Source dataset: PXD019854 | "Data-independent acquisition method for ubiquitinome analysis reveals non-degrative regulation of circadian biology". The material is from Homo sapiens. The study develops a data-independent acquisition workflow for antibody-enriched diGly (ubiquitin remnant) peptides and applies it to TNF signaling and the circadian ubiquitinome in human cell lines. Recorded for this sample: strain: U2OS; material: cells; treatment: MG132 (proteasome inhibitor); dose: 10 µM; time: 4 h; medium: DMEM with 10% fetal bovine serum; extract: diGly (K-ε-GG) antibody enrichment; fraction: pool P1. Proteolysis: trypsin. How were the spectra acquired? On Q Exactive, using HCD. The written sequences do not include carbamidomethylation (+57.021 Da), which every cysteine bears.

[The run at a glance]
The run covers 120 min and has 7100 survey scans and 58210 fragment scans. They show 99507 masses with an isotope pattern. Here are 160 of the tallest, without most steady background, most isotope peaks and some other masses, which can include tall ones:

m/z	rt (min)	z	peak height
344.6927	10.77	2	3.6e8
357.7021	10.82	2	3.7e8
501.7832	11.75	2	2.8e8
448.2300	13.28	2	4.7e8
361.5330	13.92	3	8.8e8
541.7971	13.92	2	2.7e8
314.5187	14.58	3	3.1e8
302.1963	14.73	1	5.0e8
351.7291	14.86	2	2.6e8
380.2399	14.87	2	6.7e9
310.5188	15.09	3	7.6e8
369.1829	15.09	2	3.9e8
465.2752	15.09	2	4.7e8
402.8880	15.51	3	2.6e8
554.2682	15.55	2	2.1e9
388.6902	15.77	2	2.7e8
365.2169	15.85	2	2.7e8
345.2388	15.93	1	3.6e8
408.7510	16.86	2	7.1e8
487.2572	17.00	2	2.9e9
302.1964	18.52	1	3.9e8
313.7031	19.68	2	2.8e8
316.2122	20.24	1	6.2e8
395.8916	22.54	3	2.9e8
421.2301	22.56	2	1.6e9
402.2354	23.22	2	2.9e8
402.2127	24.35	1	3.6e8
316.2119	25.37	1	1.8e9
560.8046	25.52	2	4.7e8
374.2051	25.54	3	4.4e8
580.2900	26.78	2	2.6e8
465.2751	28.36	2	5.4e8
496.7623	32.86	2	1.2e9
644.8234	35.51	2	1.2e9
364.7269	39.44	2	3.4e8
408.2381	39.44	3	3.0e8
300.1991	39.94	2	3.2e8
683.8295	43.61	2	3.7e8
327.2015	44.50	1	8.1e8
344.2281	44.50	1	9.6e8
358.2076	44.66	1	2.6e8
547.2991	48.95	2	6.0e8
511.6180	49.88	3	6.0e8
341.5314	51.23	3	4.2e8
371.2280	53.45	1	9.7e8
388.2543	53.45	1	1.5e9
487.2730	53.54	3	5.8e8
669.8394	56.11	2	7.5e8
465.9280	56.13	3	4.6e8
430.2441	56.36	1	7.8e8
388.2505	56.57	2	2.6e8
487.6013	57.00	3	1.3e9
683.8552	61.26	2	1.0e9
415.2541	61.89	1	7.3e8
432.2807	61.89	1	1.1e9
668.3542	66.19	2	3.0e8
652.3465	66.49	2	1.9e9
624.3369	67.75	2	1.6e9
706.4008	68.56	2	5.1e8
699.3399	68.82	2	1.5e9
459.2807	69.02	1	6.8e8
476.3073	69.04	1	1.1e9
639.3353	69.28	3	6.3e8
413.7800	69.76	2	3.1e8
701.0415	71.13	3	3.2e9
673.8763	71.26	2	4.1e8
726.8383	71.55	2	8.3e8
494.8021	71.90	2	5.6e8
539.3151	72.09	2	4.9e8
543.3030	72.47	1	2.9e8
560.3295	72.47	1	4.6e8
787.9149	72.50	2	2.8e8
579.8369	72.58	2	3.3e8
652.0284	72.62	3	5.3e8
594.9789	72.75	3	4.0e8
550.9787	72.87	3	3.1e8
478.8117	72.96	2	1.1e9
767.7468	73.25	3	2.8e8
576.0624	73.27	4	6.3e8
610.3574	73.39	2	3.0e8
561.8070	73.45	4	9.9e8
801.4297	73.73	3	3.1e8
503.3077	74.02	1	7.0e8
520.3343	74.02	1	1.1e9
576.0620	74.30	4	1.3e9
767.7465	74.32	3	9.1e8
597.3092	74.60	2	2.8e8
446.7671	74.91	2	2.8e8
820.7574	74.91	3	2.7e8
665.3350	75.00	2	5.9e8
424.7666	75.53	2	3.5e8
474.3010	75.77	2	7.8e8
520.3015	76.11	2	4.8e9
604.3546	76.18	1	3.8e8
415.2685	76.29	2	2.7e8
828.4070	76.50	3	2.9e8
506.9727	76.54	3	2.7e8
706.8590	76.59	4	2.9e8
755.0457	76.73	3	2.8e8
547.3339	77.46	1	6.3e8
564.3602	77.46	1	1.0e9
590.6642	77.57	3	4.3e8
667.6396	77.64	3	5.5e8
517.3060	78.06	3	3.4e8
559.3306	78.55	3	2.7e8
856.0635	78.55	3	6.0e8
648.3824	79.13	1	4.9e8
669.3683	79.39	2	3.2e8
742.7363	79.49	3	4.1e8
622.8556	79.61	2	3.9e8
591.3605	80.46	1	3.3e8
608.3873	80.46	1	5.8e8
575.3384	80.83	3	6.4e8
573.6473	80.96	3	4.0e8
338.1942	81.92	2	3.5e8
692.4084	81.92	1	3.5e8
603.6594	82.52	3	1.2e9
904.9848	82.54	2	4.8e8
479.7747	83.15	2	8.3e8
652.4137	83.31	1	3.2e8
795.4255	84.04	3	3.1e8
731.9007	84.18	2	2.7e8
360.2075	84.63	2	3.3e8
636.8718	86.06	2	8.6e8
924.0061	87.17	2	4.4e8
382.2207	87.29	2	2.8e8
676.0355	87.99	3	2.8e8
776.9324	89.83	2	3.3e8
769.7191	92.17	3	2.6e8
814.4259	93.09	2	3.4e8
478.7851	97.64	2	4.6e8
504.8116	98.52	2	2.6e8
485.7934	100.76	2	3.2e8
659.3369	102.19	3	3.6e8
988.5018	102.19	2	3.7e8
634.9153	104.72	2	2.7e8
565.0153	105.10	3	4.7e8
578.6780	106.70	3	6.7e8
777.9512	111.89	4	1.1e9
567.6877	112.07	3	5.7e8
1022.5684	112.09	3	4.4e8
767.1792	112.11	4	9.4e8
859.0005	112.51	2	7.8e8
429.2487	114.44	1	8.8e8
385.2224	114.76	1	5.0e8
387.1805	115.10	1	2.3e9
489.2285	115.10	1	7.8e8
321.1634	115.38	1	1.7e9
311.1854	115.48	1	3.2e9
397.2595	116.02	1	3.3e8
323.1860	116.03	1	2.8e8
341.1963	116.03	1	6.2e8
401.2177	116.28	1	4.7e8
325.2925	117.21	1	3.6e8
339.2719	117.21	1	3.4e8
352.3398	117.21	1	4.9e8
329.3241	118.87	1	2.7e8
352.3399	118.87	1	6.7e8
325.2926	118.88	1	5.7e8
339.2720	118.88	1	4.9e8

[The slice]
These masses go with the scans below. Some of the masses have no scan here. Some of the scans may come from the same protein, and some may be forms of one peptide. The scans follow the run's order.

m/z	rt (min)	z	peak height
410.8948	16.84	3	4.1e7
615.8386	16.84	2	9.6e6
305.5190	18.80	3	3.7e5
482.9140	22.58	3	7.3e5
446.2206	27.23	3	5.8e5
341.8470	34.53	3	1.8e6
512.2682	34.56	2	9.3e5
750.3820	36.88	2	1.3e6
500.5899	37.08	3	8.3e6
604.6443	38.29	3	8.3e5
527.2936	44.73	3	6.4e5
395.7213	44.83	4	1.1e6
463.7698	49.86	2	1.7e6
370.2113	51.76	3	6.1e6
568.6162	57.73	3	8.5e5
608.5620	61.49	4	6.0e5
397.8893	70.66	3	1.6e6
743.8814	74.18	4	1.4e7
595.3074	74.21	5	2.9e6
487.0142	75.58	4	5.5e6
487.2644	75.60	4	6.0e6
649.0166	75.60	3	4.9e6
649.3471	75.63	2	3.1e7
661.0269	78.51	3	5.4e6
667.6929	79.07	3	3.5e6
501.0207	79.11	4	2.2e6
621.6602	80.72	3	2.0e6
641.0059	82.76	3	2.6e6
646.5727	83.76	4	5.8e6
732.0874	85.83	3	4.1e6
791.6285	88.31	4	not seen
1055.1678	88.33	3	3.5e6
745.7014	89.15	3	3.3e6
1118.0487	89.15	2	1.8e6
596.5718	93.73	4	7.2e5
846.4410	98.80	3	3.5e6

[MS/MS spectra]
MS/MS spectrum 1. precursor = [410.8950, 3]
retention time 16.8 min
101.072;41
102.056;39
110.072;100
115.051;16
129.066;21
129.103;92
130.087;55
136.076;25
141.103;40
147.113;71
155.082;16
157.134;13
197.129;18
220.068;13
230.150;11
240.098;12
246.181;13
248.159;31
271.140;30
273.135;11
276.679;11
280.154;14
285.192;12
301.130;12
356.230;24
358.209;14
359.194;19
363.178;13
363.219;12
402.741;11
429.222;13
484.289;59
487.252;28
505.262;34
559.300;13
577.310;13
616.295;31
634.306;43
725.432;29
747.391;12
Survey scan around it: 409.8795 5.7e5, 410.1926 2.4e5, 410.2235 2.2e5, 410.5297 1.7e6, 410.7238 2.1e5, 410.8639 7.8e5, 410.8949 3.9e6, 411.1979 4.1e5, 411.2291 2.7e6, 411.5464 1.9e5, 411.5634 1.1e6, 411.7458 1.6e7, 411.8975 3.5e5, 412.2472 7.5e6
Fragment assignments: 147.113 = y(1) +K, 248.159 = y(2) +T, 505.262 = y(4) +EQ, 634.306 = y(5) +E, 747.391 = y(6) +I, 559.300 = y(8)²⁺ +K[GG]Q, 356.230 = b(2) +LK[GG], 484.289 = b(3) +Q, 129.103 = y(1)-H2O, 130.087 = y(1)-NH3, 230.150 = y(2)-H2O, 358.209 = y(3)-H2O, 359.194 = y(3)-NH3, 487.252 = y(4)-H2O, 616.295 = y(5)-H2O, 429.222 = y(7)-H2O²⁺, 101.072 = Imm-Q, 102.056 = Imm-E
Candidates:
* LK[GG]QIEEQTK (prob. 0.99)

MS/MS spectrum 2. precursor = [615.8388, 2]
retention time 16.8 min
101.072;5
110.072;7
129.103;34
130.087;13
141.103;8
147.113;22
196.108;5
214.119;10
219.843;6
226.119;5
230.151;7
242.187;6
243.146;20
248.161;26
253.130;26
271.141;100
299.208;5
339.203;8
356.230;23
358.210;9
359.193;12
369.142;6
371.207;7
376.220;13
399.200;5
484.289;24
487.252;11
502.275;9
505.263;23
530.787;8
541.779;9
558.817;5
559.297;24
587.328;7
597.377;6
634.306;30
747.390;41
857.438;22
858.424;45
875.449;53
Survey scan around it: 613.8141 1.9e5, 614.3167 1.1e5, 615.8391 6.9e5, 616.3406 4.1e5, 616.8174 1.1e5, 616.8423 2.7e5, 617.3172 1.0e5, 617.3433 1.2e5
The same neutral mass as scan 1, at another charge and at about the same time. Shared peaks include scan 1's b(2), b(3), y(1), y(2), y(4), y(5), y(6) and y(8)²⁺.
Fragment assignments: 147.113 = y(1) +K, 248.161 = y(2) +T, 376.220 = y(3) +Q, 505.263 = y(4) +E, 634.306 = y(5) +E, 747.390 = y(6) +I, 875.449 = y(7) +Q, 559.297 = y(8)²⁺ +K[GG], 356.230 = b(2) +LK[GG], 484.289 = b(3) +Q, 597.377 = b(4) +I, 129.103 = y(1)-H2O, 130.087 = y(1)-NH3, 230.151 = y(2)-H2O, 358.210 = y(3)-H2O, 359.193 = y(3)-NH3, 487.252 = y(4)-H2O, 857.438 = y(7)-H2O, 858.424 = y(7)-NH3, 339.203 = b(2)-NH3, 371.207 = K[GG]Q internal, 101.072 = Imm-Q
Candidates:
* LK[GG]QIEEQTK (prob. 0.99)

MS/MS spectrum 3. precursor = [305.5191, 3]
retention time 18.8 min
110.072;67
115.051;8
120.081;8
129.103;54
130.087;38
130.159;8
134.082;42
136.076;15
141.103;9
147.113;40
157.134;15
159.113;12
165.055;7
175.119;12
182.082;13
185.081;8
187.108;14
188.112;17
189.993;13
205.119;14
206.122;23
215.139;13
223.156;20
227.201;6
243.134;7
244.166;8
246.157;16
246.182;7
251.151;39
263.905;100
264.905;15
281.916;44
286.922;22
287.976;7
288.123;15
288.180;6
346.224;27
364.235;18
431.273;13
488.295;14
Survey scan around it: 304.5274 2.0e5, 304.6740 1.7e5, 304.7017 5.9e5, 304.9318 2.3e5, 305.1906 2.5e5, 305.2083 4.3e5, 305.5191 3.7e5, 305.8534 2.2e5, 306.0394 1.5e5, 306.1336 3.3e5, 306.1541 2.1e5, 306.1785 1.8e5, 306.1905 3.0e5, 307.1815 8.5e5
Fragment assignments: 175.119 = y(1) +R, 246.157 = y(2) +A, 488.295 = y(3) +K[GG], 243.134 = b(2) +LE, 215.139 = a(2)
Candidates:
* LEAIK[GG]AR (prob. 0.45)
* other (prob. 0.55)

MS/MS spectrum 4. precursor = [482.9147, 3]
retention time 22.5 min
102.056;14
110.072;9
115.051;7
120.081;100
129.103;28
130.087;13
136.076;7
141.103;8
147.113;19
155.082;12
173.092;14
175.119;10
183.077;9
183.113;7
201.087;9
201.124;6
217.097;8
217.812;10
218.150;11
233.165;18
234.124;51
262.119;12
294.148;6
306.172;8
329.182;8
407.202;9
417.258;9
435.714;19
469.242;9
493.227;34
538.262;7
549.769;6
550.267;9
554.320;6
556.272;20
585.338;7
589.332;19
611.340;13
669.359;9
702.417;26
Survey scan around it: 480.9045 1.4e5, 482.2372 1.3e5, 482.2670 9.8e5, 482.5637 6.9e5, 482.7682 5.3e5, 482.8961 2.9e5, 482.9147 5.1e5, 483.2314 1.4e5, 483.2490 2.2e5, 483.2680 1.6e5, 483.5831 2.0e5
Fragment assignments: 147.113 = y(1) +K, 294.148 = y(2) +M[Oxidation], 550.267 = y(4) +QQ, 556.272 = b(4), 669.359 = b(5) +I, 129.103 = y(1)-H2O, 130.087 = y(1)-NH3, 585.338 = y(5)-CH4SO, 538.262 = b(4)-H2O, 102.056 = Imm-E
Candidates:
* K[GG]PDTIEVQQM[Oxidation]K (prob. 0.90)

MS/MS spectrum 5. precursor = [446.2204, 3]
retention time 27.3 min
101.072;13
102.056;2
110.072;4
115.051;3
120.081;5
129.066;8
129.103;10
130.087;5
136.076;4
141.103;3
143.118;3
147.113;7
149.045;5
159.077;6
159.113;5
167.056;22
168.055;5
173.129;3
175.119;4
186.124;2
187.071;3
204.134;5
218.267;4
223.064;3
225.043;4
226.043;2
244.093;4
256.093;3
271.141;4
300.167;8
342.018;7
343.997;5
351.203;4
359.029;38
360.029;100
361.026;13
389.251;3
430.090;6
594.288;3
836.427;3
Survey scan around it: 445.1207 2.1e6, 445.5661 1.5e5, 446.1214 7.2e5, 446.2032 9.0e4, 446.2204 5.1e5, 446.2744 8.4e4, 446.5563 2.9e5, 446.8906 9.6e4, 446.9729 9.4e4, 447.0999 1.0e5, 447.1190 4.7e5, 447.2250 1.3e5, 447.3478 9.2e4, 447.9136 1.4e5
Fragment assignments: 147.113 = y(1) +K, 204.134 = y(2) +G, 351.203 = y(3) +F, 594.288 = y(5) +NE, 836.427 = y(6) +K[GG], 129.066 = b(2) +GA, 244.093 = b(3) +D, 129.103 = y(1)-H2O, 130.087 = y(1)-NH3, 186.124 = y(2)-H2O, 101.072 = a(2), 102.056 = Imm-E, 120.081 = Imm-F
Candidates:
* GADASVK[GG]NEFGK (prob. 0.99)

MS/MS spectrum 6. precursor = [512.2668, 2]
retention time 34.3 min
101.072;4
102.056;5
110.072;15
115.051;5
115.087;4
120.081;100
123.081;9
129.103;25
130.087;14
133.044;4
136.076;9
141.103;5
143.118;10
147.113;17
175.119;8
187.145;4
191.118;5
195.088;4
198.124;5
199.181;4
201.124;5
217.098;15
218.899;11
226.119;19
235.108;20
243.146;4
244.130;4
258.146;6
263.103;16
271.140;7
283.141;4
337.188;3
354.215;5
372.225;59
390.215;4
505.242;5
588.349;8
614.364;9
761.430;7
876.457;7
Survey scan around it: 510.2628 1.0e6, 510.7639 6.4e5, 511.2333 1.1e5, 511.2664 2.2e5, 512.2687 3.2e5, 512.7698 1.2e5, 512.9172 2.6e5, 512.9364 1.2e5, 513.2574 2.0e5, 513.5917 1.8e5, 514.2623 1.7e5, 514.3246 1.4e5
Fragment assignments: 147.113 = y(1) +K, 372.225 = y(3) +PQ, 614.364 = y(4) +K[GG], 761.430 = y(5) +F, 876.457 = y(6) +D, 263.103 = b(2) +FD, 129.103 = y(1)-H2O, 130.087 = y(1)-NH3, 258.146 = y(2)-NH3, 354.215 = y(3)-H2O, 235.108 = a(2), 198.124 = PQ-CO internal, 226.119 = PQ internal, 390.215 = FK[GG] internal, 505.242 = DFK[GG] internal, 101.072 = Imm-Q, 120.081 = Imm-F
Candidates:
* FDFK[GG]PQK (prob. 0.99)

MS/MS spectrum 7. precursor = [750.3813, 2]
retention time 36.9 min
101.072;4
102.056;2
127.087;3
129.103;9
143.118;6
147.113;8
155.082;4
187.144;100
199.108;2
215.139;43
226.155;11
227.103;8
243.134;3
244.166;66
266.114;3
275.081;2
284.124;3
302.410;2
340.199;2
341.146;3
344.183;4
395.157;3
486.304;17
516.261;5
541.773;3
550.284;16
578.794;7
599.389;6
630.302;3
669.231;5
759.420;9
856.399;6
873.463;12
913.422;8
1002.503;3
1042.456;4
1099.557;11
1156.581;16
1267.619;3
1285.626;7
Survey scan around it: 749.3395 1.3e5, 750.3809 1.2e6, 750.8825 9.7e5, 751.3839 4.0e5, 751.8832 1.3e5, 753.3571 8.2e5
Fragment assignments: 147.113 = y(1) +K, 244.166 = y(2) +P, 486.304 = y(3) +K[GG], 599.389 = y(4) +L, 759.420 = y(5) +C, 873.463 = y(6) +N, 1002.503 = y(7) +E, 1099.557 = y(8) +P, 550.284 = y(8)²⁺, 1156.581 = y(9) +G, 578.794 = y(9)²⁺, 1285.626 = y(10) +E, 215.139 = b(2) +TL, 344.183 = b(3) +E, 129.103 = y(1)-H2O, 226.155 = y(2)-H2O, 541.773 = y(8)-NH3²⁺, 1267.619 = y(10)-H2O, 187.144 = a(2), 127.087 = GP-CO internal, 155.082 = GP internal, 199.108 = PE-CO internal, 227.103 = PE internal, 243.134 = LE internal, 266.114 = EGP-H2O internal, 275.081 = NC internal, 284.124 = EGP internal, 340.199 = K[GG]P internal, 341.146 = PEN internal, 516.261 = CLK[GG] internal, 630.302 = NCLK[GG] internal, 856.399 = PENCLK[GG] internal, 102.056 = Imm-E
Candidates:
* TLEGPENCLK[GG]PK (prob. 0.99)

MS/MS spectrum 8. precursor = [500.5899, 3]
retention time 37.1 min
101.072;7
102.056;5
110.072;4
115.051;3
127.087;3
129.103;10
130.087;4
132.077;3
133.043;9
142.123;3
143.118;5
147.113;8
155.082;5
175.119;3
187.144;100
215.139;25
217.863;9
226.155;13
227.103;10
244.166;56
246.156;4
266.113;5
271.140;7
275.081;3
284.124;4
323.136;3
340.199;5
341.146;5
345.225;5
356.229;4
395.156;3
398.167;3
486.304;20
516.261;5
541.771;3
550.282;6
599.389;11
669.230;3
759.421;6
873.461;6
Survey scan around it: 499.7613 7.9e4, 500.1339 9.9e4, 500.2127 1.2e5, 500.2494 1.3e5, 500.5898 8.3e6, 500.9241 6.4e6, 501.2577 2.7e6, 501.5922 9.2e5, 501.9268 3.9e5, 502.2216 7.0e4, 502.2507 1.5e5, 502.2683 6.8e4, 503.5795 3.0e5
Same neutral mass as scan 7, at another charge and at about the same time. The peaks in common include scan 7's b(2), y(1), y(2), y(3), y(4), y(5), y(6) and y(8)²⁺.
Fragment assignments: 147.113 = y(1) +K, 244.166 = y(2) +P, 486.304 = y(3) +K[GG], 599.389 = y(4) +L, 759.421 = y(5) +C, 873.461 = y(6) +N, 550.282 = y(8)²⁺ +PE, 215.139 = b(2) +TL, 129.103 = y(1)-H2O, 130.087 = y(1)-NH3, 226.155 = y(2)-H2O, 541.771 = y(8)-NH3²⁺, 187.144 = a(2), 127.087 = GP-CO internal, 155.082 = GP internal, 227.103 = PE internal, 266.113 = EGP-H2O internal, 275.081 = NC internal, 284.124 = EGP internal, 323.136 = PEN-H2O internal, 340.199 = K[GG]P internal, 341.146 = PEN internal, 356.229 = LK[GG] internal, 398.167 = GPEN internal, 516.261 = CLK[GG] internal, 102.056 = Imm-E, 133.043 = Imm-C(cam)
Candidates:
* TLEGPENCLK[GG]PK (prob. 0.99)

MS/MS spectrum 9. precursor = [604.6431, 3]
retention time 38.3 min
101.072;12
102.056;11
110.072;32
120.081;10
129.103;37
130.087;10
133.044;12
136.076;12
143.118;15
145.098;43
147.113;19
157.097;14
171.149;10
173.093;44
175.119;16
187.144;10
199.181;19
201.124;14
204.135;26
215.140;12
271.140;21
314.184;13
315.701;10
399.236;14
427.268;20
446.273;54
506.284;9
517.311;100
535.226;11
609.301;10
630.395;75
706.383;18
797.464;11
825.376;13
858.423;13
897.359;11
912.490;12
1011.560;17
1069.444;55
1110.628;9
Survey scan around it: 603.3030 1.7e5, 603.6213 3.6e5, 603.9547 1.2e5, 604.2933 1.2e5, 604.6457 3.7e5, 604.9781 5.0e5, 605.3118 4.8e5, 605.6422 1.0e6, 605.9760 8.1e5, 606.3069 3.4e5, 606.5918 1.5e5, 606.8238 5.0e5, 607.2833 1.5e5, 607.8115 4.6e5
Fragment assignments: 147.113 = y(1) +K, 204.135 = y(2) +G, 446.273 = y(3) +K[GG], 517.311 = y(4) +A, 630.395 = y(5) +L, 315.701 = y(5)²⁺, 173.093 = b(2) +TA, 609.301 = b(6), 825.376 = b(8) +TD, 1069.444 = b(10) +ED, 535.226 = b(10)²⁺, 129.103 = y(1)-H2O, 130.087 = y(1)-NH3, 145.098 = a(2), 314.184 = AK[GG] internal, 427.268 = LAK[GG] internal, 102.056 = Imm-E, 110.072 = Imm-H
Candidates:
* TAVEHATDEDILAK[GG]GK (prob. 0.99)

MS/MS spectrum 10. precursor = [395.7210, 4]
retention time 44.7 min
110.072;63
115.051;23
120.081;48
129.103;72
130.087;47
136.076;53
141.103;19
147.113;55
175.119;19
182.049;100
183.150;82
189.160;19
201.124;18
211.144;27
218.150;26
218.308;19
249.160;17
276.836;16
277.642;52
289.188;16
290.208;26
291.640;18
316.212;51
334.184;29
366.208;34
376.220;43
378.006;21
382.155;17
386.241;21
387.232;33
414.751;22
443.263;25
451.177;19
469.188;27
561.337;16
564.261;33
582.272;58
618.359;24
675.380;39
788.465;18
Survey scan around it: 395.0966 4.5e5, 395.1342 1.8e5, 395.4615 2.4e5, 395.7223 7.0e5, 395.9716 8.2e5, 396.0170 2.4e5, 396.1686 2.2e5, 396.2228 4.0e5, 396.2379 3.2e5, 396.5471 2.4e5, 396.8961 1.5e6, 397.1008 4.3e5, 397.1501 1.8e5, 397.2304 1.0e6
Fragment assignments: 147.113 = y(1) +K, 218.150 = y(2) +A, 289.188 = y(3) +A, 376.220 = y(4) +S, 618.359 = y(5) +K[GG], 675.380 = y(6) +G, 788.465 = y(7) +L, 443.263 = y(8)²⁺ +P, 382.155 = b(3) +PM[Oxidation]H, 469.188 = b(4) +S, 582.272 = b(5) +L, 291.640 = b(5)²⁺, 129.103 = y(1)-H2O, 130.087 = y(1)-NH3, 201.124 = y(2)-NH3, 451.177 = b(4)-H2O, 564.261 = b(5)-H2O, 183.150 = IP-CO internal, 211.144 = IP internal, 110.072 = Imm-H
Candidates:
* PM[Oxidation]HSLIPLGK[GG]SAAK (prob. 0.90)

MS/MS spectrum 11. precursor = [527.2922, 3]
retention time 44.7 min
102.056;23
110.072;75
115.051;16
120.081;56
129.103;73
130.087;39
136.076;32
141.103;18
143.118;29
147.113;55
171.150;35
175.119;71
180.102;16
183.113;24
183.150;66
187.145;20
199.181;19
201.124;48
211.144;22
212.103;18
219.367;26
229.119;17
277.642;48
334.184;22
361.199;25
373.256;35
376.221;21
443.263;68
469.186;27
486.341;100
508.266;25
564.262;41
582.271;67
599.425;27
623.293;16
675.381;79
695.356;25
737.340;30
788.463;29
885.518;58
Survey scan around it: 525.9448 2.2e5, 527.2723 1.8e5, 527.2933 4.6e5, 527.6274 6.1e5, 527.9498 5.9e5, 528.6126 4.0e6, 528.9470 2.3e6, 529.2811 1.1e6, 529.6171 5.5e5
Same neutral mass as scan 10, in a different charge state and at about the same time. Shared peaks include scan 10's b(4), b(5), y(1), y(4), y(6), y(7) and y(8)²⁺.
Fragment assignments: 147.113 = y(1) +K, 376.221 = y(4) +SAA, 675.381 = y(6) +GK[GG], 788.463 = y(7) +L, 885.518 = y(8) +P, 443.263 = y(8)²⁺, 469.186 = b(4), 582.271 = b(5) +L, 695.356 = b(6) +I, 129.103 = y(1)-H2O, 130.087 = y(1)-NH3, 201.124 = y(2)-NH3, 180.102 = y(4)-NH3²⁺, 564.262 = b(5)-H2O, 183.150 = IP-CO internal, 211.144 = IP internal, 110.072 = Imm-H
Candidates:
* PM[Oxidation]HSLIPLGK[GG]SAAK (prob. 0.95)

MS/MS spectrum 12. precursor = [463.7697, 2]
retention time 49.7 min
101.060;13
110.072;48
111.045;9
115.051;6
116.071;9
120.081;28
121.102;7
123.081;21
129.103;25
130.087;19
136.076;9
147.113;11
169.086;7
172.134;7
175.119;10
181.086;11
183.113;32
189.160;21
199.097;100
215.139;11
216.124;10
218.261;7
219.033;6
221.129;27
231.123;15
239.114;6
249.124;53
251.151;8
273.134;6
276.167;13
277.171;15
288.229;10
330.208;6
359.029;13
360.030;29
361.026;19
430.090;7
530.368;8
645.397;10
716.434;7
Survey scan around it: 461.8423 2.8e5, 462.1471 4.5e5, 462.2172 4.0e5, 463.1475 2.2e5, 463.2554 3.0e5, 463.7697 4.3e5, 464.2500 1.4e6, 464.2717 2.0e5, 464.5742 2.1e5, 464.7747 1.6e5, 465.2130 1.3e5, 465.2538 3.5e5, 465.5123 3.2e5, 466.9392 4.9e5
Fragment assignments: 147.113 = y(1) +K, 645.397 = y(5), 716.434 = y(6) +A, 129.103 = y(1)-H2O, 130.087 = y(1)-NH3, 183.113 = a(2)
Candidates:
* [Gln->pyro-Glu]-QVAEKQLK (prob. 0.65)
* other (prob. 0.35)

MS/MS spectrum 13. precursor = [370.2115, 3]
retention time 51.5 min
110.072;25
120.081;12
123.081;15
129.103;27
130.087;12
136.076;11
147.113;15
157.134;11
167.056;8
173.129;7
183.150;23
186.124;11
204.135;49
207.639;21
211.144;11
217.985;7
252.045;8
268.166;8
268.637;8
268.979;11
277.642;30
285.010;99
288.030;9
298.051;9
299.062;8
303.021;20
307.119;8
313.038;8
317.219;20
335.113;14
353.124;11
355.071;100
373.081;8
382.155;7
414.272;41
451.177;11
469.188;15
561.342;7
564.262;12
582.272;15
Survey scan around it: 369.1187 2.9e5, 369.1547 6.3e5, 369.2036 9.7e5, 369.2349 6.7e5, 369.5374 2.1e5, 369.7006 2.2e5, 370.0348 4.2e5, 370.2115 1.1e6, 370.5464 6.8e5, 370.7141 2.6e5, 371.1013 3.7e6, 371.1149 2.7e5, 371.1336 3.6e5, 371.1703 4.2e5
Compared with scan 11, this peptide measures about 471.24 Da lighter. The peaks in common include that scan's b(4), b(5) and y(1). Moved by the same mass, divided by the ion's charge: scan 11's y(6) to 204.135 (y(2) here), y(7) to 317.219 (y(3) here), y(8) to 414.272 (y(4) here), y(8)²⁺ to 207.639 (y(4)²⁺ here).
Fragment assignments: 147.113 = y(1) +K, 204.135 = y(2) +G, 317.219 = y(3) +L, 414.272 = y(4) +P, 207.639 = y(4)²⁺, 382.155 = b(3) +PM[Oxidation]H, 469.188 = b(4) +S, 582.272 = b(5) +L, 129.103 = y(1)-H2O, 130.087 = y(1)-NH3, 186.124 = y(2)-H2O, 451.177 = b(4)-H2O, 564.262 = b(5)-H2O, 268.166 = PLG internal, 110.072 = Imm-H
Candidates:
* PM[Oxidation]HSLIPLGK (prob. 0.95)

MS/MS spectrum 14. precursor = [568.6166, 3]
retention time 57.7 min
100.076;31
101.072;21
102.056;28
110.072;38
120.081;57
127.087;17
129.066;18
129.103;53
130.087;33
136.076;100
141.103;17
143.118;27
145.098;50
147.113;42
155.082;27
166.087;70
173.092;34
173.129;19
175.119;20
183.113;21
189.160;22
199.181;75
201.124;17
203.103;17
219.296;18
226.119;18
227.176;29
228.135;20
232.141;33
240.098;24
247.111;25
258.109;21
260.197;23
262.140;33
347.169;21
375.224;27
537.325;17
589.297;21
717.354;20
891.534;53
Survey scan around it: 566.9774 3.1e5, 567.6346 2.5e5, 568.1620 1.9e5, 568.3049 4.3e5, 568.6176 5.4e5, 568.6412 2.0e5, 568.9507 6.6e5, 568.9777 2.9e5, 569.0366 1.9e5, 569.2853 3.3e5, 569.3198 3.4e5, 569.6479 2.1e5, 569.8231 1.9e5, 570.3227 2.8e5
Fragment assignments: 147.113 = y(1) +K, 262.140 = y(2) +D, 375.224 = y(3) +L, 173.092 = b(2) +AT, 129.103 = y(1)-H2O, 130.087 = y(1)-NH3, 155.082 = b(2)-H2O, 145.098 = a(2), 101.072 = Imm-Q, 102.056 = Imm-E, 136.076 = Imm-Y
Candidates:
* ATEQYYAM[Oxidation]K[GG]ILDK (prob. 0.90)

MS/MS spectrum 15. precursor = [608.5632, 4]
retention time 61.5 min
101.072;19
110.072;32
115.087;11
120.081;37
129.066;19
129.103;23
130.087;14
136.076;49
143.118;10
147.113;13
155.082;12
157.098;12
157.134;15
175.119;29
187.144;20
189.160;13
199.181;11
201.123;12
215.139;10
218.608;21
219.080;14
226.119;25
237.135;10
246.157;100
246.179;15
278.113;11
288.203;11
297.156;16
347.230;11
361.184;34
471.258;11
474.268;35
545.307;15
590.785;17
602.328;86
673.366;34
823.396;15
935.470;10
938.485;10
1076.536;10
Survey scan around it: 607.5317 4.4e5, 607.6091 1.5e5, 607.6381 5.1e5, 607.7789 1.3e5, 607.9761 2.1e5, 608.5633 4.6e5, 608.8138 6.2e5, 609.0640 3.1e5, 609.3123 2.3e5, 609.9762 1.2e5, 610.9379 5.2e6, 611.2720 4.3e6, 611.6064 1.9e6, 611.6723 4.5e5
Fragment assignments: 175.119 = y(1) +R, 246.157 = y(2) +A, 361.184 = y(3) +D, 474.268 = y(4) +L, 545.307 = y(5) +A, 602.328 = y(6) +G, 673.366 = y(7) +A, 471.258 = b(3) +K[GG]EV, 1076.536 = b(7), 823.396 = b(13)²⁺, 129.066 = AG internal, 226.119 = PQ internal, 297.156 = APQ internal, 101.072 = Imm-Q, 136.076 = Imm-Y
Candidates:
* K[GG]EVK[GG]YEAPQATDGLAGALDAR (prob. 0.80)
* other (prob. 0.20)

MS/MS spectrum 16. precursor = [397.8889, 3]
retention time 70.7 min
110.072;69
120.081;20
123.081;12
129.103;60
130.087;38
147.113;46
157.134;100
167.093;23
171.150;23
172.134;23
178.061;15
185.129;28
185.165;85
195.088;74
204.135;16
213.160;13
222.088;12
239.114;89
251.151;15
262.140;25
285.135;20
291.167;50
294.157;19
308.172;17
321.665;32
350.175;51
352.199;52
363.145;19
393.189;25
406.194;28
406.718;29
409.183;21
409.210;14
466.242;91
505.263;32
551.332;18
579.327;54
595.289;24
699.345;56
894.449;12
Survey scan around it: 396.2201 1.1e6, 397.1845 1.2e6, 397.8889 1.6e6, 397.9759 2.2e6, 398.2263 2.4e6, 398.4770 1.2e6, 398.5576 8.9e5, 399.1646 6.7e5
Fragment assignments: 147.113 = y(1) +K, 262.140 = y(2) +D, 409.210 = y(3) +F, 595.289 = y(4) +W, 894.449 = y(6) +GK[GG], 185.129 = b(2) +AL, 129.103 = y(1)-H2O, 130.087 = y(1)-NH3, 157.134 = a(2), 120.081 = Imm-F
Candidates:
* ALLGK[GG]WFDK (prob. 0.99)

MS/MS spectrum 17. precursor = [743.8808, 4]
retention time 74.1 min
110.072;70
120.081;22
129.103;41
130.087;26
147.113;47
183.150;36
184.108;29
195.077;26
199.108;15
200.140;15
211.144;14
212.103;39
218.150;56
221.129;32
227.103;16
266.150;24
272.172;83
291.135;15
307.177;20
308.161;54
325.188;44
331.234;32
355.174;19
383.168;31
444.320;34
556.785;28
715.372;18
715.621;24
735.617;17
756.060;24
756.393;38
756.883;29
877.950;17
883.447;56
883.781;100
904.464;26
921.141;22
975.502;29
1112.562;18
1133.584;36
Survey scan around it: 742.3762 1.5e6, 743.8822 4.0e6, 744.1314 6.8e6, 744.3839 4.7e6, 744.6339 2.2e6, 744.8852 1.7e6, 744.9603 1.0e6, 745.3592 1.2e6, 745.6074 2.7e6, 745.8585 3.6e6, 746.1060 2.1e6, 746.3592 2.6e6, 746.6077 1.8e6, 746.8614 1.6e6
Fragment assignments: 147.113 = y(1) +K, 218.150 = y(2) +A, 331.234 = y(3) +L, 444.320 = y(4) +I, 904.464 = y(8), 975.502 = y(9) +A, 1112.562 = y(10) +H, 556.785 = y(10)²⁺, 756.883 = y(14)²⁺, 877.950 = y(15)²⁺ +K[GG], 1133.584 = y(20)²⁺, 756.060 = y(20)³⁺, 883.447 = y(24)³⁺, 921.141 = y(25)³⁺ +L, 715.372 = y(26)⁴⁺ +P, 212.103 = b(2) +NP, 325.188 = b(3) +L, 129.103 = y(1)-H2O, 130.087 = y(1)-NH3, 200.140 = y(2)-H2O, 195.077 = b(2)-NH3, 307.177 = b(3)-H2O, 308.161 = b(3)-NH3, 184.108 = a(2), 183.150 = PL-CO internal, 199.108 = PE-CO internal, 211.144 = PL internal, 227.103 = PE internal, 383.168 = GSTH internal, 110.072 = Imm-H, 715.621 = y(26)⁴⁺ isotope, 756.393 = y(20)³⁺ isotope, 883.781 = y(24)³⁺ isotope
Candidates:
* NPLGSTHPEATLK[GG]TAVEHATDEDILAK (prob. 0.90)

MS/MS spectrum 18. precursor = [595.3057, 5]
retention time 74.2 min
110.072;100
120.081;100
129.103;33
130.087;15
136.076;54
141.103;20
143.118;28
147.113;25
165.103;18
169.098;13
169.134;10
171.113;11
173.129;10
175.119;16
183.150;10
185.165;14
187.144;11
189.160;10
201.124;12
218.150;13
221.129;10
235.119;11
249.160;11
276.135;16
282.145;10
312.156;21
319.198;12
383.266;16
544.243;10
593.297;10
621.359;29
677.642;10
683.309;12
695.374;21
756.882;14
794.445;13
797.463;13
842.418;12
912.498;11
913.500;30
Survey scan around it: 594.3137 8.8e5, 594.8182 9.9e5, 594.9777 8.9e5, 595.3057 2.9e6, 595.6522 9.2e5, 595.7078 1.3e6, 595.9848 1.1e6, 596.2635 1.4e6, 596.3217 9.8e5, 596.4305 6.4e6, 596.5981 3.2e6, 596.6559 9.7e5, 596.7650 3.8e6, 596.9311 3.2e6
The same neutral mass as scan 17, in a different charge state and at about the same time. Recurring here: that scan's y(1), y(2) and y(14)²⁺.
Fragment assignments: 147.113 = y(1) +K, 218.150 = y(2) +A, 756.882 = y(14)²⁺, 129.103 = y(1)-H2O, 130.087 = y(1)-NH3, 201.124 = y(2)-NH3, 110.072 = Imm-H
Candidates:
* NPLGSTHPEATLK[GG]TAVEHATDEDILAK (prob. 0.60)
* other (prob. 0.40)

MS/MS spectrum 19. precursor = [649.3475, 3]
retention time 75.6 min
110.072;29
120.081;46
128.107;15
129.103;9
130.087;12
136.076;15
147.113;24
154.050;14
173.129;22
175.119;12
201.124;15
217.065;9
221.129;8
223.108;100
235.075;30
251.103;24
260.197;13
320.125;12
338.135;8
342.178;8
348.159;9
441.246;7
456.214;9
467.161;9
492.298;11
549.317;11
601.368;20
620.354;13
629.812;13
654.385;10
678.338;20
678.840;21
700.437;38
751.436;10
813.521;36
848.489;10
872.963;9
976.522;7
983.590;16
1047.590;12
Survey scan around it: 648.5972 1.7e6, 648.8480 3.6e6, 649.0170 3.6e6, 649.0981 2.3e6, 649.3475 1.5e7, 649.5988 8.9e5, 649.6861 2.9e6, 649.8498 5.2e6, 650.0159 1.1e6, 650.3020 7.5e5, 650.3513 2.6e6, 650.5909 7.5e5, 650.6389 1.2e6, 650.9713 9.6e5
Fragment assignments: 175.119 = y(1) +R, 549.317 = y(4) +NIF, 620.354 = y(5) +A, 976.522 = y(8) +ENL, 872.963 = y(13)²⁺, 201.124 = b(2) +VT, 173.129 = a(2), 110.072 = Imm-H, 120.081 = Imm-F
Candidates:
* VTFEIHK[GG]ENLANIFR isolated at M+1 (prob. 0.70)
* other (prob. 0.30)

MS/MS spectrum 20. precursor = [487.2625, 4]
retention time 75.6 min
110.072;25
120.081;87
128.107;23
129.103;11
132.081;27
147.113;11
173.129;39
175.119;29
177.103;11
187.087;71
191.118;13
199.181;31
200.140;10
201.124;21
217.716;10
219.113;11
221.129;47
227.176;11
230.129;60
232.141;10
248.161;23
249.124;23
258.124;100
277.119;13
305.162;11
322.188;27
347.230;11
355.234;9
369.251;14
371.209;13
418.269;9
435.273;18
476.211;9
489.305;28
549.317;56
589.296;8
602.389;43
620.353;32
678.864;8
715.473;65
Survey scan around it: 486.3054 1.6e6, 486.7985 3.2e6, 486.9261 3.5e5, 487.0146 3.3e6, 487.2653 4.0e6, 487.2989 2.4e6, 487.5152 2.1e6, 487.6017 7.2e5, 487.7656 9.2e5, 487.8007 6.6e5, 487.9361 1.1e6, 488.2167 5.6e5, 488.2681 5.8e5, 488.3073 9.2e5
Fragment assignments: 175.119 = y(1) +R, 322.188 = y(2) +F, 435.273 = y(3) +I, 549.317 = y(4) +N, 620.353 = y(5) +A, 201.124 = b(2) +VT, 305.162 = y(2)-NH3, 173.129 = a(2), 110.072 = Imm-H, 120.081 = Imm-F
Candidates:
* VTFEIHK[GG]ENLANIFR isolated at M+1 (prob. 0.70)
* VTFEIHK[GG]EN[Deamidated]LANIFR (prob. 0.15)
Either deamidation, or the instrument picked a heavier isotope.

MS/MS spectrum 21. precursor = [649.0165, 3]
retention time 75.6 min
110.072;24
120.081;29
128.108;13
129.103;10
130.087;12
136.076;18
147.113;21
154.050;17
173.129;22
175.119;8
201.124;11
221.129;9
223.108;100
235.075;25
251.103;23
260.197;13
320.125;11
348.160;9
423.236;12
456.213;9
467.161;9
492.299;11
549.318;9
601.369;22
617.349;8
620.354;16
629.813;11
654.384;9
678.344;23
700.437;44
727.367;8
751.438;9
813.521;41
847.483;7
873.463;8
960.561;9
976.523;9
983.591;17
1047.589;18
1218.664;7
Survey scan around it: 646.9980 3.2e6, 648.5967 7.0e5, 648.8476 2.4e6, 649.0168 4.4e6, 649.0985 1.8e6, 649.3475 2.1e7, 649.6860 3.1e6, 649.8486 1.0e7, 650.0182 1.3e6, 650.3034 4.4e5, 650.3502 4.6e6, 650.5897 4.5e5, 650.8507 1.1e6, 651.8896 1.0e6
Fragment assignments: 175.119 = y(1) +R, 549.318 = y(4) +NIF, 620.354 = y(5) +A, 847.483 = y(7) +NL, 976.523 = y(8) +E, 1218.664 = y(9) +K[GG], 201.124 = b(2) +VT, 173.129 = a(2), 110.072 = Imm-H, 120.081 = Imm-F
Candidates:
* VTFEIHK[GG]ENLANIFR (prob. 0.99)

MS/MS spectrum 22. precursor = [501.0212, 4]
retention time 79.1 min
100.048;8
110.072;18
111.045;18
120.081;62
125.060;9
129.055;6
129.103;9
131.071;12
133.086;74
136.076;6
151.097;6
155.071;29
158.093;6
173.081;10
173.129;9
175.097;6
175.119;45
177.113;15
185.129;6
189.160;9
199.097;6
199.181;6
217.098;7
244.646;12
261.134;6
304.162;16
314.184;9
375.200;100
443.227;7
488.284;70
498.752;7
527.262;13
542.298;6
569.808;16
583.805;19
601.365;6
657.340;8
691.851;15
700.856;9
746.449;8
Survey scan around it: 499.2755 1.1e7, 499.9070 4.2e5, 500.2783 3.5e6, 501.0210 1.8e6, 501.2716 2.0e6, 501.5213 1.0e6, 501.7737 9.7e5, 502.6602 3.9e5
Fragment assignments: 175.119 = y(1) +R, 304.162 = y(2) +E, 375.200 = y(3) +A, 488.284 = y(4) +L, 244.646 = y(4)²⁺, 601.365 = y(5) +L, 314.184 = b(2) +K[GG]A, 443.227 = b(3) +E, 542.298 = b(4) +V, 498.752 = b(8)²⁺, 527.262 = b(9)²⁺ +G, 583.805 = b(10)²⁺ +L, 657.340 = b(11)²⁺ +F, 700.856 = b(12)²⁺ +S, 158.093 = y(1)-NH3, 691.851 = b(12)-H2O²⁺, 185.129 = LA internal, 110.072 = Imm-H, 120.081 = Imm-F
Candidates:
* K[GG]AEVM[Oxidation]LGHGLFSLLAER (prob. 0.99)

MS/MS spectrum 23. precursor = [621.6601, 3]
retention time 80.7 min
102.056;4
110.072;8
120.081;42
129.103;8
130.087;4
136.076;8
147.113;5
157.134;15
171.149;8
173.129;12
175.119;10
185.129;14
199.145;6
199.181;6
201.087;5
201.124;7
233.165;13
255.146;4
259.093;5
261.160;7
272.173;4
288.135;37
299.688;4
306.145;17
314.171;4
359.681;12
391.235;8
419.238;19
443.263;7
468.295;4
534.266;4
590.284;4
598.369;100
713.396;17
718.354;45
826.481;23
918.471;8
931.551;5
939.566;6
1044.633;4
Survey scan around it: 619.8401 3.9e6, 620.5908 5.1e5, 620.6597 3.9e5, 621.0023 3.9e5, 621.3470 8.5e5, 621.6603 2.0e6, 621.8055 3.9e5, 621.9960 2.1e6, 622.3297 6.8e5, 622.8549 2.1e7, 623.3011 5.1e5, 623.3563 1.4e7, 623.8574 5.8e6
Fragment assignments: 175.119 = y(1) +R, 272.173 = y(2) +P, 419.238 = y(3) +F, 534.266 = y(4) +D, 718.354 = y(6) +PS, 359.681 = y(6)²⁺, 918.471 = y(8) +SL, 185.129 = b(2) +LA, 314.171 = b(3) +E, 590.284 = b(5) +EF, 255.146 = y(2)-NH3, 157.134 = a(2), 443.263 = LK[GG]S internal, 102.056 = Imm-E, 120.081 = Imm-F
Candidates:
* LAEEFLK[GG]SLPSDFPR (prob. 0.99)

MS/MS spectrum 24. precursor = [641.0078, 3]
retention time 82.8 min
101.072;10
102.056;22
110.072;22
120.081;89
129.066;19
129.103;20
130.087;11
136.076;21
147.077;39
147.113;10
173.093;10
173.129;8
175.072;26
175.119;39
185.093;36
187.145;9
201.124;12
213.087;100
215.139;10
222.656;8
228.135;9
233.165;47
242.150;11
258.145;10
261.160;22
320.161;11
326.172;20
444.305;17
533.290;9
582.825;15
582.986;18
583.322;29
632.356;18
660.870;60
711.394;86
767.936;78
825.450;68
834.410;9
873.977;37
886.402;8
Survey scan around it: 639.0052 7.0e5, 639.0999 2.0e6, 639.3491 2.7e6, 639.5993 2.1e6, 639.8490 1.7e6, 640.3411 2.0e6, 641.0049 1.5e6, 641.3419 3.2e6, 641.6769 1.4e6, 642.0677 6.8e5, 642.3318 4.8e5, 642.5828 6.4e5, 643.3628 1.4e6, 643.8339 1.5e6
Fragment assignments: 175.119 = y(1) +R, 444.305 = y(3) +LR, 222.656 = y(3)²⁺, 533.290 = y(8)²⁺, 582.825 = y(9)²⁺ +V, 632.356 = y(10)²⁺ +V, 660.870 = y(11)²⁺ +G, 711.394 = y(12)²⁺ +T, 767.936 = y(13)²⁺ +L, 825.450 = y(14)²⁺ +D, 873.977 = y(15)²⁺ +P, 582.986 = y(15)³⁺, 175.072 = b(2) +SS, 834.410 = y(6)-NH3, 147.077 = a(2), 173.129 = VT-CO internal, 185.093 = SP internal, 187.145 = LT-CO internal, 201.124 = VT internal, 213.087 = PD internal, 215.139 = LT internal, 258.145 = TGV internal, 326.172 = PDL internal, 102.056 = Imm-E, 136.076 = Imm-Y, 583.322 = y(15)³⁺ isotope
Candidates:
* SSPDLTGVVTIYEDLRR (prob. 0.99)

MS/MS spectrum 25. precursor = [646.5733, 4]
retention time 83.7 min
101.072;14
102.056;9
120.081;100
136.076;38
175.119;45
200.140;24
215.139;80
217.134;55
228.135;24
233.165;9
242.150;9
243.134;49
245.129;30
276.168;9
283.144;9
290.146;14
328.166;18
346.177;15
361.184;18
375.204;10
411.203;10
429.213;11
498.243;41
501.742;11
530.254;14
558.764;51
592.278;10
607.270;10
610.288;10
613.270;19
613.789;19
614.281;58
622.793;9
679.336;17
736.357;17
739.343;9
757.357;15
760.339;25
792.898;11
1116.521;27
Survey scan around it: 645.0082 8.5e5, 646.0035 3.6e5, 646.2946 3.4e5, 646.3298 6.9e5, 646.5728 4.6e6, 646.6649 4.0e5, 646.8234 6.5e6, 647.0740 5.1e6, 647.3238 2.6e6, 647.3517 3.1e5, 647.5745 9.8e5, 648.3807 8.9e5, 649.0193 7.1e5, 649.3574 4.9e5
Fragment assignments: 175.119 = y(1) +R, 290.146 = y(2) +D, 361.184 = y(3) +A, 498.243 = y(4) +H, 613.270 = y(5) +D, 760.339 = y(6) +F, 501.742 = y(7)²⁺ +K[GG], 530.254 = y(8)²⁺ +G, 1116.521 = y(9) +G, 558.764 = y(9)²⁺, 622.793 = y(10)²⁺ +Q, 679.336 = y(11)²⁺ +L, 736.357 = y(12)²⁺ +N, 792.898 = y(13)²⁺ +L, 243.134 = b(2) +IE, 613.789 = y(10)-H2O²⁺, 614.281 = y(10)-NH3²⁺, 215.139 = a(2), 200.140 = LN-CO internal, 217.134 = PF-CO internal, 228.135 = LN internal, 242.150 = LQ internal, 245.129 = PF internal, 328.166 = PFT-H2O internal, 346.177 = PFT internal, 375.204 = FLN internal, 610.288 = PFTTY internal, 757.357 = PFTTYF internal, 101.072 = Imm-Q, 102.056 = Imm-E, 120.081 = Imm-F, 136.076 = Imm-Y
Candidates:
* IEPFTTYFLNLQGGK[GG]FDHADR (prob. 0.99)

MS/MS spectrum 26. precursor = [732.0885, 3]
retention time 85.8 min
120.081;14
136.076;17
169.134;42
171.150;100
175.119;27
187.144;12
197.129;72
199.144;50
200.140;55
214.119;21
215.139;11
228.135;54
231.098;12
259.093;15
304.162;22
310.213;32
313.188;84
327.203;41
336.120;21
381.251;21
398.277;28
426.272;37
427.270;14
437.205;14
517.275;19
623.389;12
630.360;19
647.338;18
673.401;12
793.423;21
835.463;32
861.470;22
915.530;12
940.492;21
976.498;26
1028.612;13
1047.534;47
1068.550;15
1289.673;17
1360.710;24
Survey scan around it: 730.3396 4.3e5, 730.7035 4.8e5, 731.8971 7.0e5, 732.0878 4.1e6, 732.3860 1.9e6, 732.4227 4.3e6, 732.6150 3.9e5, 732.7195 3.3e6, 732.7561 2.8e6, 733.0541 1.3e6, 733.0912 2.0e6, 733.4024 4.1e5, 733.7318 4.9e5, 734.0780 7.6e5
Fragment assignments: 175.119 = y(1) +R, 304.162 = y(2) +E, 647.338 = y(5) +TLE, 861.470 = y(7) +TL, 976.498 = y(8) +D, 1047.534 = y(9) +A, 1289.673 = y(10) +K[GG], 1360.710 = y(11) +A, 835.463 = y(14)²⁺ +PVI, 199.144 = b(2) +VV, 313.188 = b(3) +N, 426.272 = b(4) +I, 171.150 = a(2), 398.277 = a(4), 169.134 = VP-CO internal, 187.144 = TL-CO internal, 197.129 = VP internal, 200.140 = NI-CO internal, 214.119 = VN internal, 215.139 = TL internal, 228.135 = NI internal, 231.098 = EE-CO internal, 259.093 = EE internal, 310.213 = IVP internal, 327.203 = VNI internal, 381.251 = PVIA internal, 427.270 = IAK[GG] internal, 623.389 = PVIAK[GG] internal
Candidates:
* VVNIVPVIAK[GG]ADTLTLEER (prob. 0.99)

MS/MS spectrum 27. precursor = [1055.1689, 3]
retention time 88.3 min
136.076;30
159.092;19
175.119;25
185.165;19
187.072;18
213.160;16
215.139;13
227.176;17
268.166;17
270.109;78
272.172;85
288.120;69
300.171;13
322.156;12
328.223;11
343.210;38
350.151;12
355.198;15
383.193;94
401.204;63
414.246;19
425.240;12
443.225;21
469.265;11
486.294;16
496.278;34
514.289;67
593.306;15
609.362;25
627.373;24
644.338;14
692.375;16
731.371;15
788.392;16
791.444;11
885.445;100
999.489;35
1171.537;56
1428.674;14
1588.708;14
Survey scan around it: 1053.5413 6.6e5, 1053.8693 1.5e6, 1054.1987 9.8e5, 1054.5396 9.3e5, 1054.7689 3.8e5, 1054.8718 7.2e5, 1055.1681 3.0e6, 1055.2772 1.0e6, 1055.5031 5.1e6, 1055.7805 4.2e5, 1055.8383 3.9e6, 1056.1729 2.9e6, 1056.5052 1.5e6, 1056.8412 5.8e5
Fragment assignments: 175.119 = y(1) +R, 272.172 = y(2) +P, 343.210 = y(3) +A, 414.246 = y(4) +A, 644.338 = y(6) +ET, 731.371 = y(7) +S, 788.392 = y(8) +G, 885.445 = y(9) +P, 443.225 = y(9)²⁺, 999.489 = y(10) +N, 1171.537 = y(12) +GD, 1428.674 = y(15) +SGI, 1588.708 = y(16) +C, 187.072 = b(2) +DA, 288.120 = b(3) +T, 401.204 = b(4) +L, 514.289 = b(5) +L, 627.373 = b(6) +L, 270.109 = b(3)-H2O, 383.193 = b(4)-H2O, 496.278 = b(5)-H2O, 609.362 = b(6)-H2O, 486.294 = a(5), 215.139 = TL internal, 227.176 = LL internal, 300.171 = LW internal, 322.156 = WY-CO internal, 328.223 = TLL internal, 350.151 = WY internal, 136.076 = Imm-Y, 159.092 = Imm-W
Candidates:
* DATLLLWYWNGK[GG]CSGIGDNPGSETAAPR (prob. 0.99)

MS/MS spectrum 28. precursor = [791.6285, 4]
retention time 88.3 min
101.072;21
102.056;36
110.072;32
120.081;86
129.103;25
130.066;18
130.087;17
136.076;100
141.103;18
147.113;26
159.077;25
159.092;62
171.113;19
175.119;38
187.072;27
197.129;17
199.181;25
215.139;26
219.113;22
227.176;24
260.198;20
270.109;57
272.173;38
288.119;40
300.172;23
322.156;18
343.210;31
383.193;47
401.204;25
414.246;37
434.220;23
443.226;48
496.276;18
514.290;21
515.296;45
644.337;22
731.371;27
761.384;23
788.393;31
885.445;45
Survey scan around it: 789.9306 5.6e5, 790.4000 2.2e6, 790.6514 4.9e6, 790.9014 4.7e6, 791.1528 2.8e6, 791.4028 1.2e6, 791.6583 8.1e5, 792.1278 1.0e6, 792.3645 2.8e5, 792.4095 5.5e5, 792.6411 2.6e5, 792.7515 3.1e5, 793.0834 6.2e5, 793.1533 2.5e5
The same neutral mass as scan 27, in a different charge state and at about the same time. The peaks in common include that scan's y(2), y(3), y(4), y(6), y(7), y(8), y(9) and y(9)²⁺.
Fragment assignments: 175.119 = y(1) +R, 272.173 = y(2) +P, 343.210 = y(3) +A, 414.246 = y(4) +A, 515.296 = y(5) +T, 644.337 = y(6) +E, 731.371 = y(7) +S, 788.393 = y(8) +G, 885.445 = y(9) +P, 443.226 = y(9)²⁺, 187.072 = b(2) +DA, 288.119 = b(3) +T, 401.204 = b(4) +L, 514.290 = b(5) +L, 434.220 = y(9)-H2O²⁺, 270.109 = b(3)-H2O, 383.193 = b(4)-H2O, 496.276 = b(5)-H2O, 159.077 = a(2), 171.113 = GI internal, 197.129 = TL-H2O internal, 199.181 = LL-CO internal, 215.139 = TL internal, 227.176 = LL internal, 300.172 = LW internal, 102.056 = Imm-E, 136.076 = Imm-Y, 159.092 = Imm-W
Candidates:
* DATLLLWYWNGK[GG]CSGIGDNPGSETAAPR (prob. 0.90)

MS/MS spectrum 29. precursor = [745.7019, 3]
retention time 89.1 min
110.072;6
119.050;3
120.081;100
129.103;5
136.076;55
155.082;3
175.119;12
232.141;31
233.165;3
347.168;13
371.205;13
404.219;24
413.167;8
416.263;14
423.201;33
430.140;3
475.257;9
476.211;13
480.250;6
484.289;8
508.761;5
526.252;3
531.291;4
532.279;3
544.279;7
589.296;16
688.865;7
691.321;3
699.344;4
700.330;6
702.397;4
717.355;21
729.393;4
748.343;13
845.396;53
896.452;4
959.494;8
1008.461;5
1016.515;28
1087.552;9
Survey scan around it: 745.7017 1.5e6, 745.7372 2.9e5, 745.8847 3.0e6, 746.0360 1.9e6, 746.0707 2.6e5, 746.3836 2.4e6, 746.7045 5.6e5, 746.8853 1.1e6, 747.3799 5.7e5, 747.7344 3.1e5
Fragment assignments: 175.119 = y(1) +R, 416.263 = y(4) +AGI, 531.291 = y(5) +D, 691.321 = y(6) +C, 748.343 = y(7) +G, 845.396 = y(8) +P, 423.201 = y(8)²⁺, 1008.461 = y(9) +Y, 413.167 = b(4), 526.252 = b(5) +L, 896.452 = b(7) +K[GG]Q, 155.082 = PG internal, 371.205 = K[GG]Q internal, 430.140 = PGCD internal, 484.289 = LK[GG]Q internal, 120.081 = Imm-F, 136.076 = Imm-Y
Candidates:
* [Gln->pyro-Glu]-QVSDLK[GG]QLFAYPGCDAGIR (prob. 0.99)

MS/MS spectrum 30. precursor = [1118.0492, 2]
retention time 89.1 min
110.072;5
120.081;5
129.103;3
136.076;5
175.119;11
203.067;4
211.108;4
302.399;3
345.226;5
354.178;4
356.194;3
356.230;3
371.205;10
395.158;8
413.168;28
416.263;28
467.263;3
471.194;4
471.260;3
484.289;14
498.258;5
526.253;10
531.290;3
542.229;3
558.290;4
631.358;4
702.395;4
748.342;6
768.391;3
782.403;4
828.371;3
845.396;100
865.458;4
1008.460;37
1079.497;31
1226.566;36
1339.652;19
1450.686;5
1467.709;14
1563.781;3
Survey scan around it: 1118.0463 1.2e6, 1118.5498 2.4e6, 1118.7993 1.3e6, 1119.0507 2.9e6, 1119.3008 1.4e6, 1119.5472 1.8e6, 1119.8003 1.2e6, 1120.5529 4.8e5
The same neutral mass as scan 29, at another charge and at about the same time. Recurring here: scan 29's b(4), b(5), y(1), y(4), y(5), y(7), y(8) and y(9).
Fragment assignments: 175.119 = y(1) +R, 345.226 = y(3) +GI, 416.263 = y(4) +A, 531.290 = y(5) +D, 748.342 = y(7) +GC, 845.396 = y(8) +P, 1008.460 = y(9) +Y, 1079.497 = y(10) +A, 1226.566 = y(11) +F, 1339.652 = y(12) +L, 1467.709 = y(13) +Q, 211.108 = b(2) +[Gln->pyro-Glu]-QV, 413.168 = b(4) +SD, 526.253 = b(5) +L, 768.391 = b(6) +K[GG], 828.371 = y(8)-NH3, 1450.686 = y(13)-NH3, 395.158 = b(4)-H2O, 498.258 = a(5), 203.067 = SD internal, 356.230 = LK[GG] internal, 371.205 = K[GG]Q internal, 471.260 = DLK[GG] internal, 484.289 = LK[GG]Q internal, 558.290 = SDLK[GG] internal, 631.358 = K[GG]QLF internal, 120.081 = Imm-F, 136.076 = Imm-Y
Candidates:
* [Gln->pyro-Glu]-QVSDLK[GG]QLFAYPGCDAGIR (prob. 0.99)

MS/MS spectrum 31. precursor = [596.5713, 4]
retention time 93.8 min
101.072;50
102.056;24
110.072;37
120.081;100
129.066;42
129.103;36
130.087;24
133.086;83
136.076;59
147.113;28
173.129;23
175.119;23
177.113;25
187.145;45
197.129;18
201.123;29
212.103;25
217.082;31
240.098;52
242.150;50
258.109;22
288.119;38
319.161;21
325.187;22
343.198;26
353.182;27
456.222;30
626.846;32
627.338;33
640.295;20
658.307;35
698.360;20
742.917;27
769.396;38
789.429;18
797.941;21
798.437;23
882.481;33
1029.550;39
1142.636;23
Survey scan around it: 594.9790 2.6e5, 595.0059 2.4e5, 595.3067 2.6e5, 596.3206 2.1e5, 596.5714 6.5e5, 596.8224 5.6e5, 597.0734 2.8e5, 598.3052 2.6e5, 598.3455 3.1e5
Fragment assignments: 147.113 = y(1) +K, 319.161 = y(3) +GD, 456.222 = y(4) +H, 698.360 = y(5) +K[GG], 769.396 = y(6) +A, 882.481 = y(7) +L, 1029.550 = y(8) +F, 1142.636 = y(9) +L, 742.917 = y(12)²⁺ +TIQ, 258.109 = b(2) +EQ, 658.307 = b(6), 129.103 = y(1)-H2O, 130.087 = y(1)-NH3, 626.846 = y(10)-H2O²⁺, 627.338 = y(10)-NH3²⁺, 797.941 = y(13)-H2O²⁺, 798.437 = y(13)-NH3²⁺, 240.098 = b(2)-H2O, 353.182 = b(3)-H2O, 640.295 = b(6)-H2O, 102.056 = a(1), 343.198 = a(3), 173.129 = LS-CO internal, 201.123 = LS internal, 217.082 = SE internal, 242.150 = QL internal, 288.119 = SEA internal, 101.072 = Imm-Q, 110.072 = Imm-H, 120.081 = Imm-F
Candidates:
* EQLSEALQTIQLFLAK[GG]HGDK (prob. 0.99)

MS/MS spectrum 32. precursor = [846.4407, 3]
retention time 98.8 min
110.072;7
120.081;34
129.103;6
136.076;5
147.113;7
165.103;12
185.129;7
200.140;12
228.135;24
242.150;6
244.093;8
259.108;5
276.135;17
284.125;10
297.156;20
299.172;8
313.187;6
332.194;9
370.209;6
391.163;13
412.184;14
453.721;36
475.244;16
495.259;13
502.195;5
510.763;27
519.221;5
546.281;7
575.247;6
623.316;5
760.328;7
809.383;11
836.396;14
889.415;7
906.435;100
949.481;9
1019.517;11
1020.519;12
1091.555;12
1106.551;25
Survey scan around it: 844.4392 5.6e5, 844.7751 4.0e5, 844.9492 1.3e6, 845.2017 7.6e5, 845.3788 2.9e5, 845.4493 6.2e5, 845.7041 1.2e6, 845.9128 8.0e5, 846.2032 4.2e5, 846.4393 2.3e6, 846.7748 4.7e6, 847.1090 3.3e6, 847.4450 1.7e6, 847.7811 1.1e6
Fragment assignments: 147.113 = y(1) +K, 332.194 = y(3) +GQ, 495.259 = y(4) +Y, 623.316 = y(5) +Q, 809.383 = y(7) +GE, 906.435 = y(8) +P, 453.721 = y(8)²⁺, 1019.517 = y(9) +L, 1106.551 = y(10) +S, 276.135 = b(2) +FQ, 391.163 = b(3) +D, 519.221 = b(4) +Q, 836.396 = b(7) +FLG, 949.481 = b(8) +I, 1020.519 = b(9) +A, 1091.555 = b(10) +A, 129.103 = y(1)-H2O, 889.415 = y(8)-NH3, 259.108 = b(2)-NH3, 502.195 = b(4)-NH3, 185.129 = IA internal, 200.140 = IN-CO internal, 228.135 = IN internal, 242.150 = GIA internal, 244.093 = QD internal, 284.125 = PGE internal, 299.172 = AIN internal, 313.187 = GIAA internal, 370.209 = AAIN internal, 412.184 = PGEQ internal, 575.247 = PGEQY internal, 120.081 = Imm-F, 136.076 = Imm-Y
Candidates:
* FQDQFLGIAAINISLPGEQYGQK (prob. 0.99)

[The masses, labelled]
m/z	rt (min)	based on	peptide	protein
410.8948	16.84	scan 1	LK[GG]QIEEQTK	MSN
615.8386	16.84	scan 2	LK[GG]QIEEQTK	MSN
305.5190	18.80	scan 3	LEAIK[GG]AR (only a guess)	DST (or a close relative), if the peptide is right
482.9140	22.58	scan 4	K[GG]PDTIEVQQM[Oxidation]K	MSN (or a close relative)
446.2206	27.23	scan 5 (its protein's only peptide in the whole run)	GADASVK[GG]NEFGK	FANK1 (rests on one peptide)
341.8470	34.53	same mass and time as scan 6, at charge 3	FDFK[GG]PQK	LRBA
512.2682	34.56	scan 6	FDFK[GG]PQK	LRBA
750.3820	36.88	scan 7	TLEGPENCLK[GG]PK	LRBA
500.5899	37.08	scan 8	TLEGPENCLK[GG]PK	LRBA
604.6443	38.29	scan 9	TAVEHATDEDILAK[GG]GK	a variant or close relative of LRBA
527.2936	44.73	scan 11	PM[Oxidation]HSLIPLGK[GG]SAAK	LRBA
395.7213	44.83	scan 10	PM[Oxidation]HSLIPLGK[GG]SAAK	LRBA
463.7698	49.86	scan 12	[Gln->pyro-Glu]-QVAEKQLK (uncertain)	a variant or close relative of DST, if the peptide is right
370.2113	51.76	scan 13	PM[Oxidation]HSLIPLGK	LRBA
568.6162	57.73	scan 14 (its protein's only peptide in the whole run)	ATEQYYAM[Oxidation]K[GG]ILDK	PRKACB (rests on one peptide)
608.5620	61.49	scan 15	K[GG]EVK[GG]YEAPQATDGLAGALDAR (uncertain)	TOM1, if the peptide is right
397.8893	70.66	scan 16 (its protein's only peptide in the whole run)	ALLGK[GG]WFDK	FBXO16 (rests on one peptide)
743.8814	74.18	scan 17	NPLGSTHPEATLK[GG]TAVEHATDEDILAK	a variant or close relative of LRBA
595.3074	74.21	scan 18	NPLGSTHPEATLK[GG]TAVEHATDEDILAK (uncertain)	a variant or close relative of LRBA, if the peptide is right
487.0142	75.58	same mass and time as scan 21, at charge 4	VTFEIHK[GG]ENLANIFR	LRBA
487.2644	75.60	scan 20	VTFEIHK[GG]ENLANIFR isolated at M+1 (uncertain)	LRBA
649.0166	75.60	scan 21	VTFEIHK[GG]ENLANIFR	LRBA
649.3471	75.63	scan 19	VTFEIHK[GG]ENLANIFR isolated at M+1 (uncertain)	LRBA, if the peptide is right
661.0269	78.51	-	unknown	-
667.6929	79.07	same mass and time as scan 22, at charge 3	K[GG]AEVM[Oxidation]LGHGLFSLLAER	LRBA
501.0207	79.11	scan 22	K[GG]AEVM[Oxidation]LGHGLFSLLAER	LRBA
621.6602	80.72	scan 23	LAEEFLK[GG]SLPSDFPR	DST
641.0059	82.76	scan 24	SSPDLTGVVTIYEDLRR	TOM1
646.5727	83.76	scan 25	IEPFTTYFLNLQGGK[GG]FDHADR	LRBA
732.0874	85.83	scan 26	VVNIVPVIAK[GG]ADTLTLEER	SEPTIN9
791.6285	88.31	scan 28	DATLLLWYWNGK[GG]CSGIGDNPGSETAAPR	LRBA
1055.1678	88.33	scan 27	DATLLLWYWNGK[GG]CSGIGDNPGSETAAPR	LRBA
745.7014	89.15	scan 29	[Gln->pyro-Glu]-QVSDLK[GG]QLFAYPGCDAGIR	LRBA
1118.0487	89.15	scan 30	[Gln->pyro-Glu]-QVSDLK[GG]QLFAYPGCDAGIR	LRBA
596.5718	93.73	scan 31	EQLSEALQTIQLFLAK[GG]HGDK	DST
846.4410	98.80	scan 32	FQDQFLGIAAINISLPGEQYGQK	DST

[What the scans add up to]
- Scans 1, 2 and 4: 2 peptides of Moesin (MSN, P26038). These scans cover residues 296-306 and 351-359 of its 577 residues. 1 of the peptides could also come from a close relative.
- Scans 6, 7, 8, 9, 10, 11, 13, 17, 20, 21, 22, 25, 27, 28, 29 and 30: 11 peptides of Lipopolysaccharide-responsive and beige-like anchor protein (LRBA, P50851) or of its close relatives. Scans 18 and 19 may belong here too.
- Scans 23, 31 and 32: 3 peptides of Dystonin (DST, Q03001). These scans cover residues 1486-1505, 2275-2297 and 3455-3469 of its 7570 residues. Scans 3 and 12 may belong here too.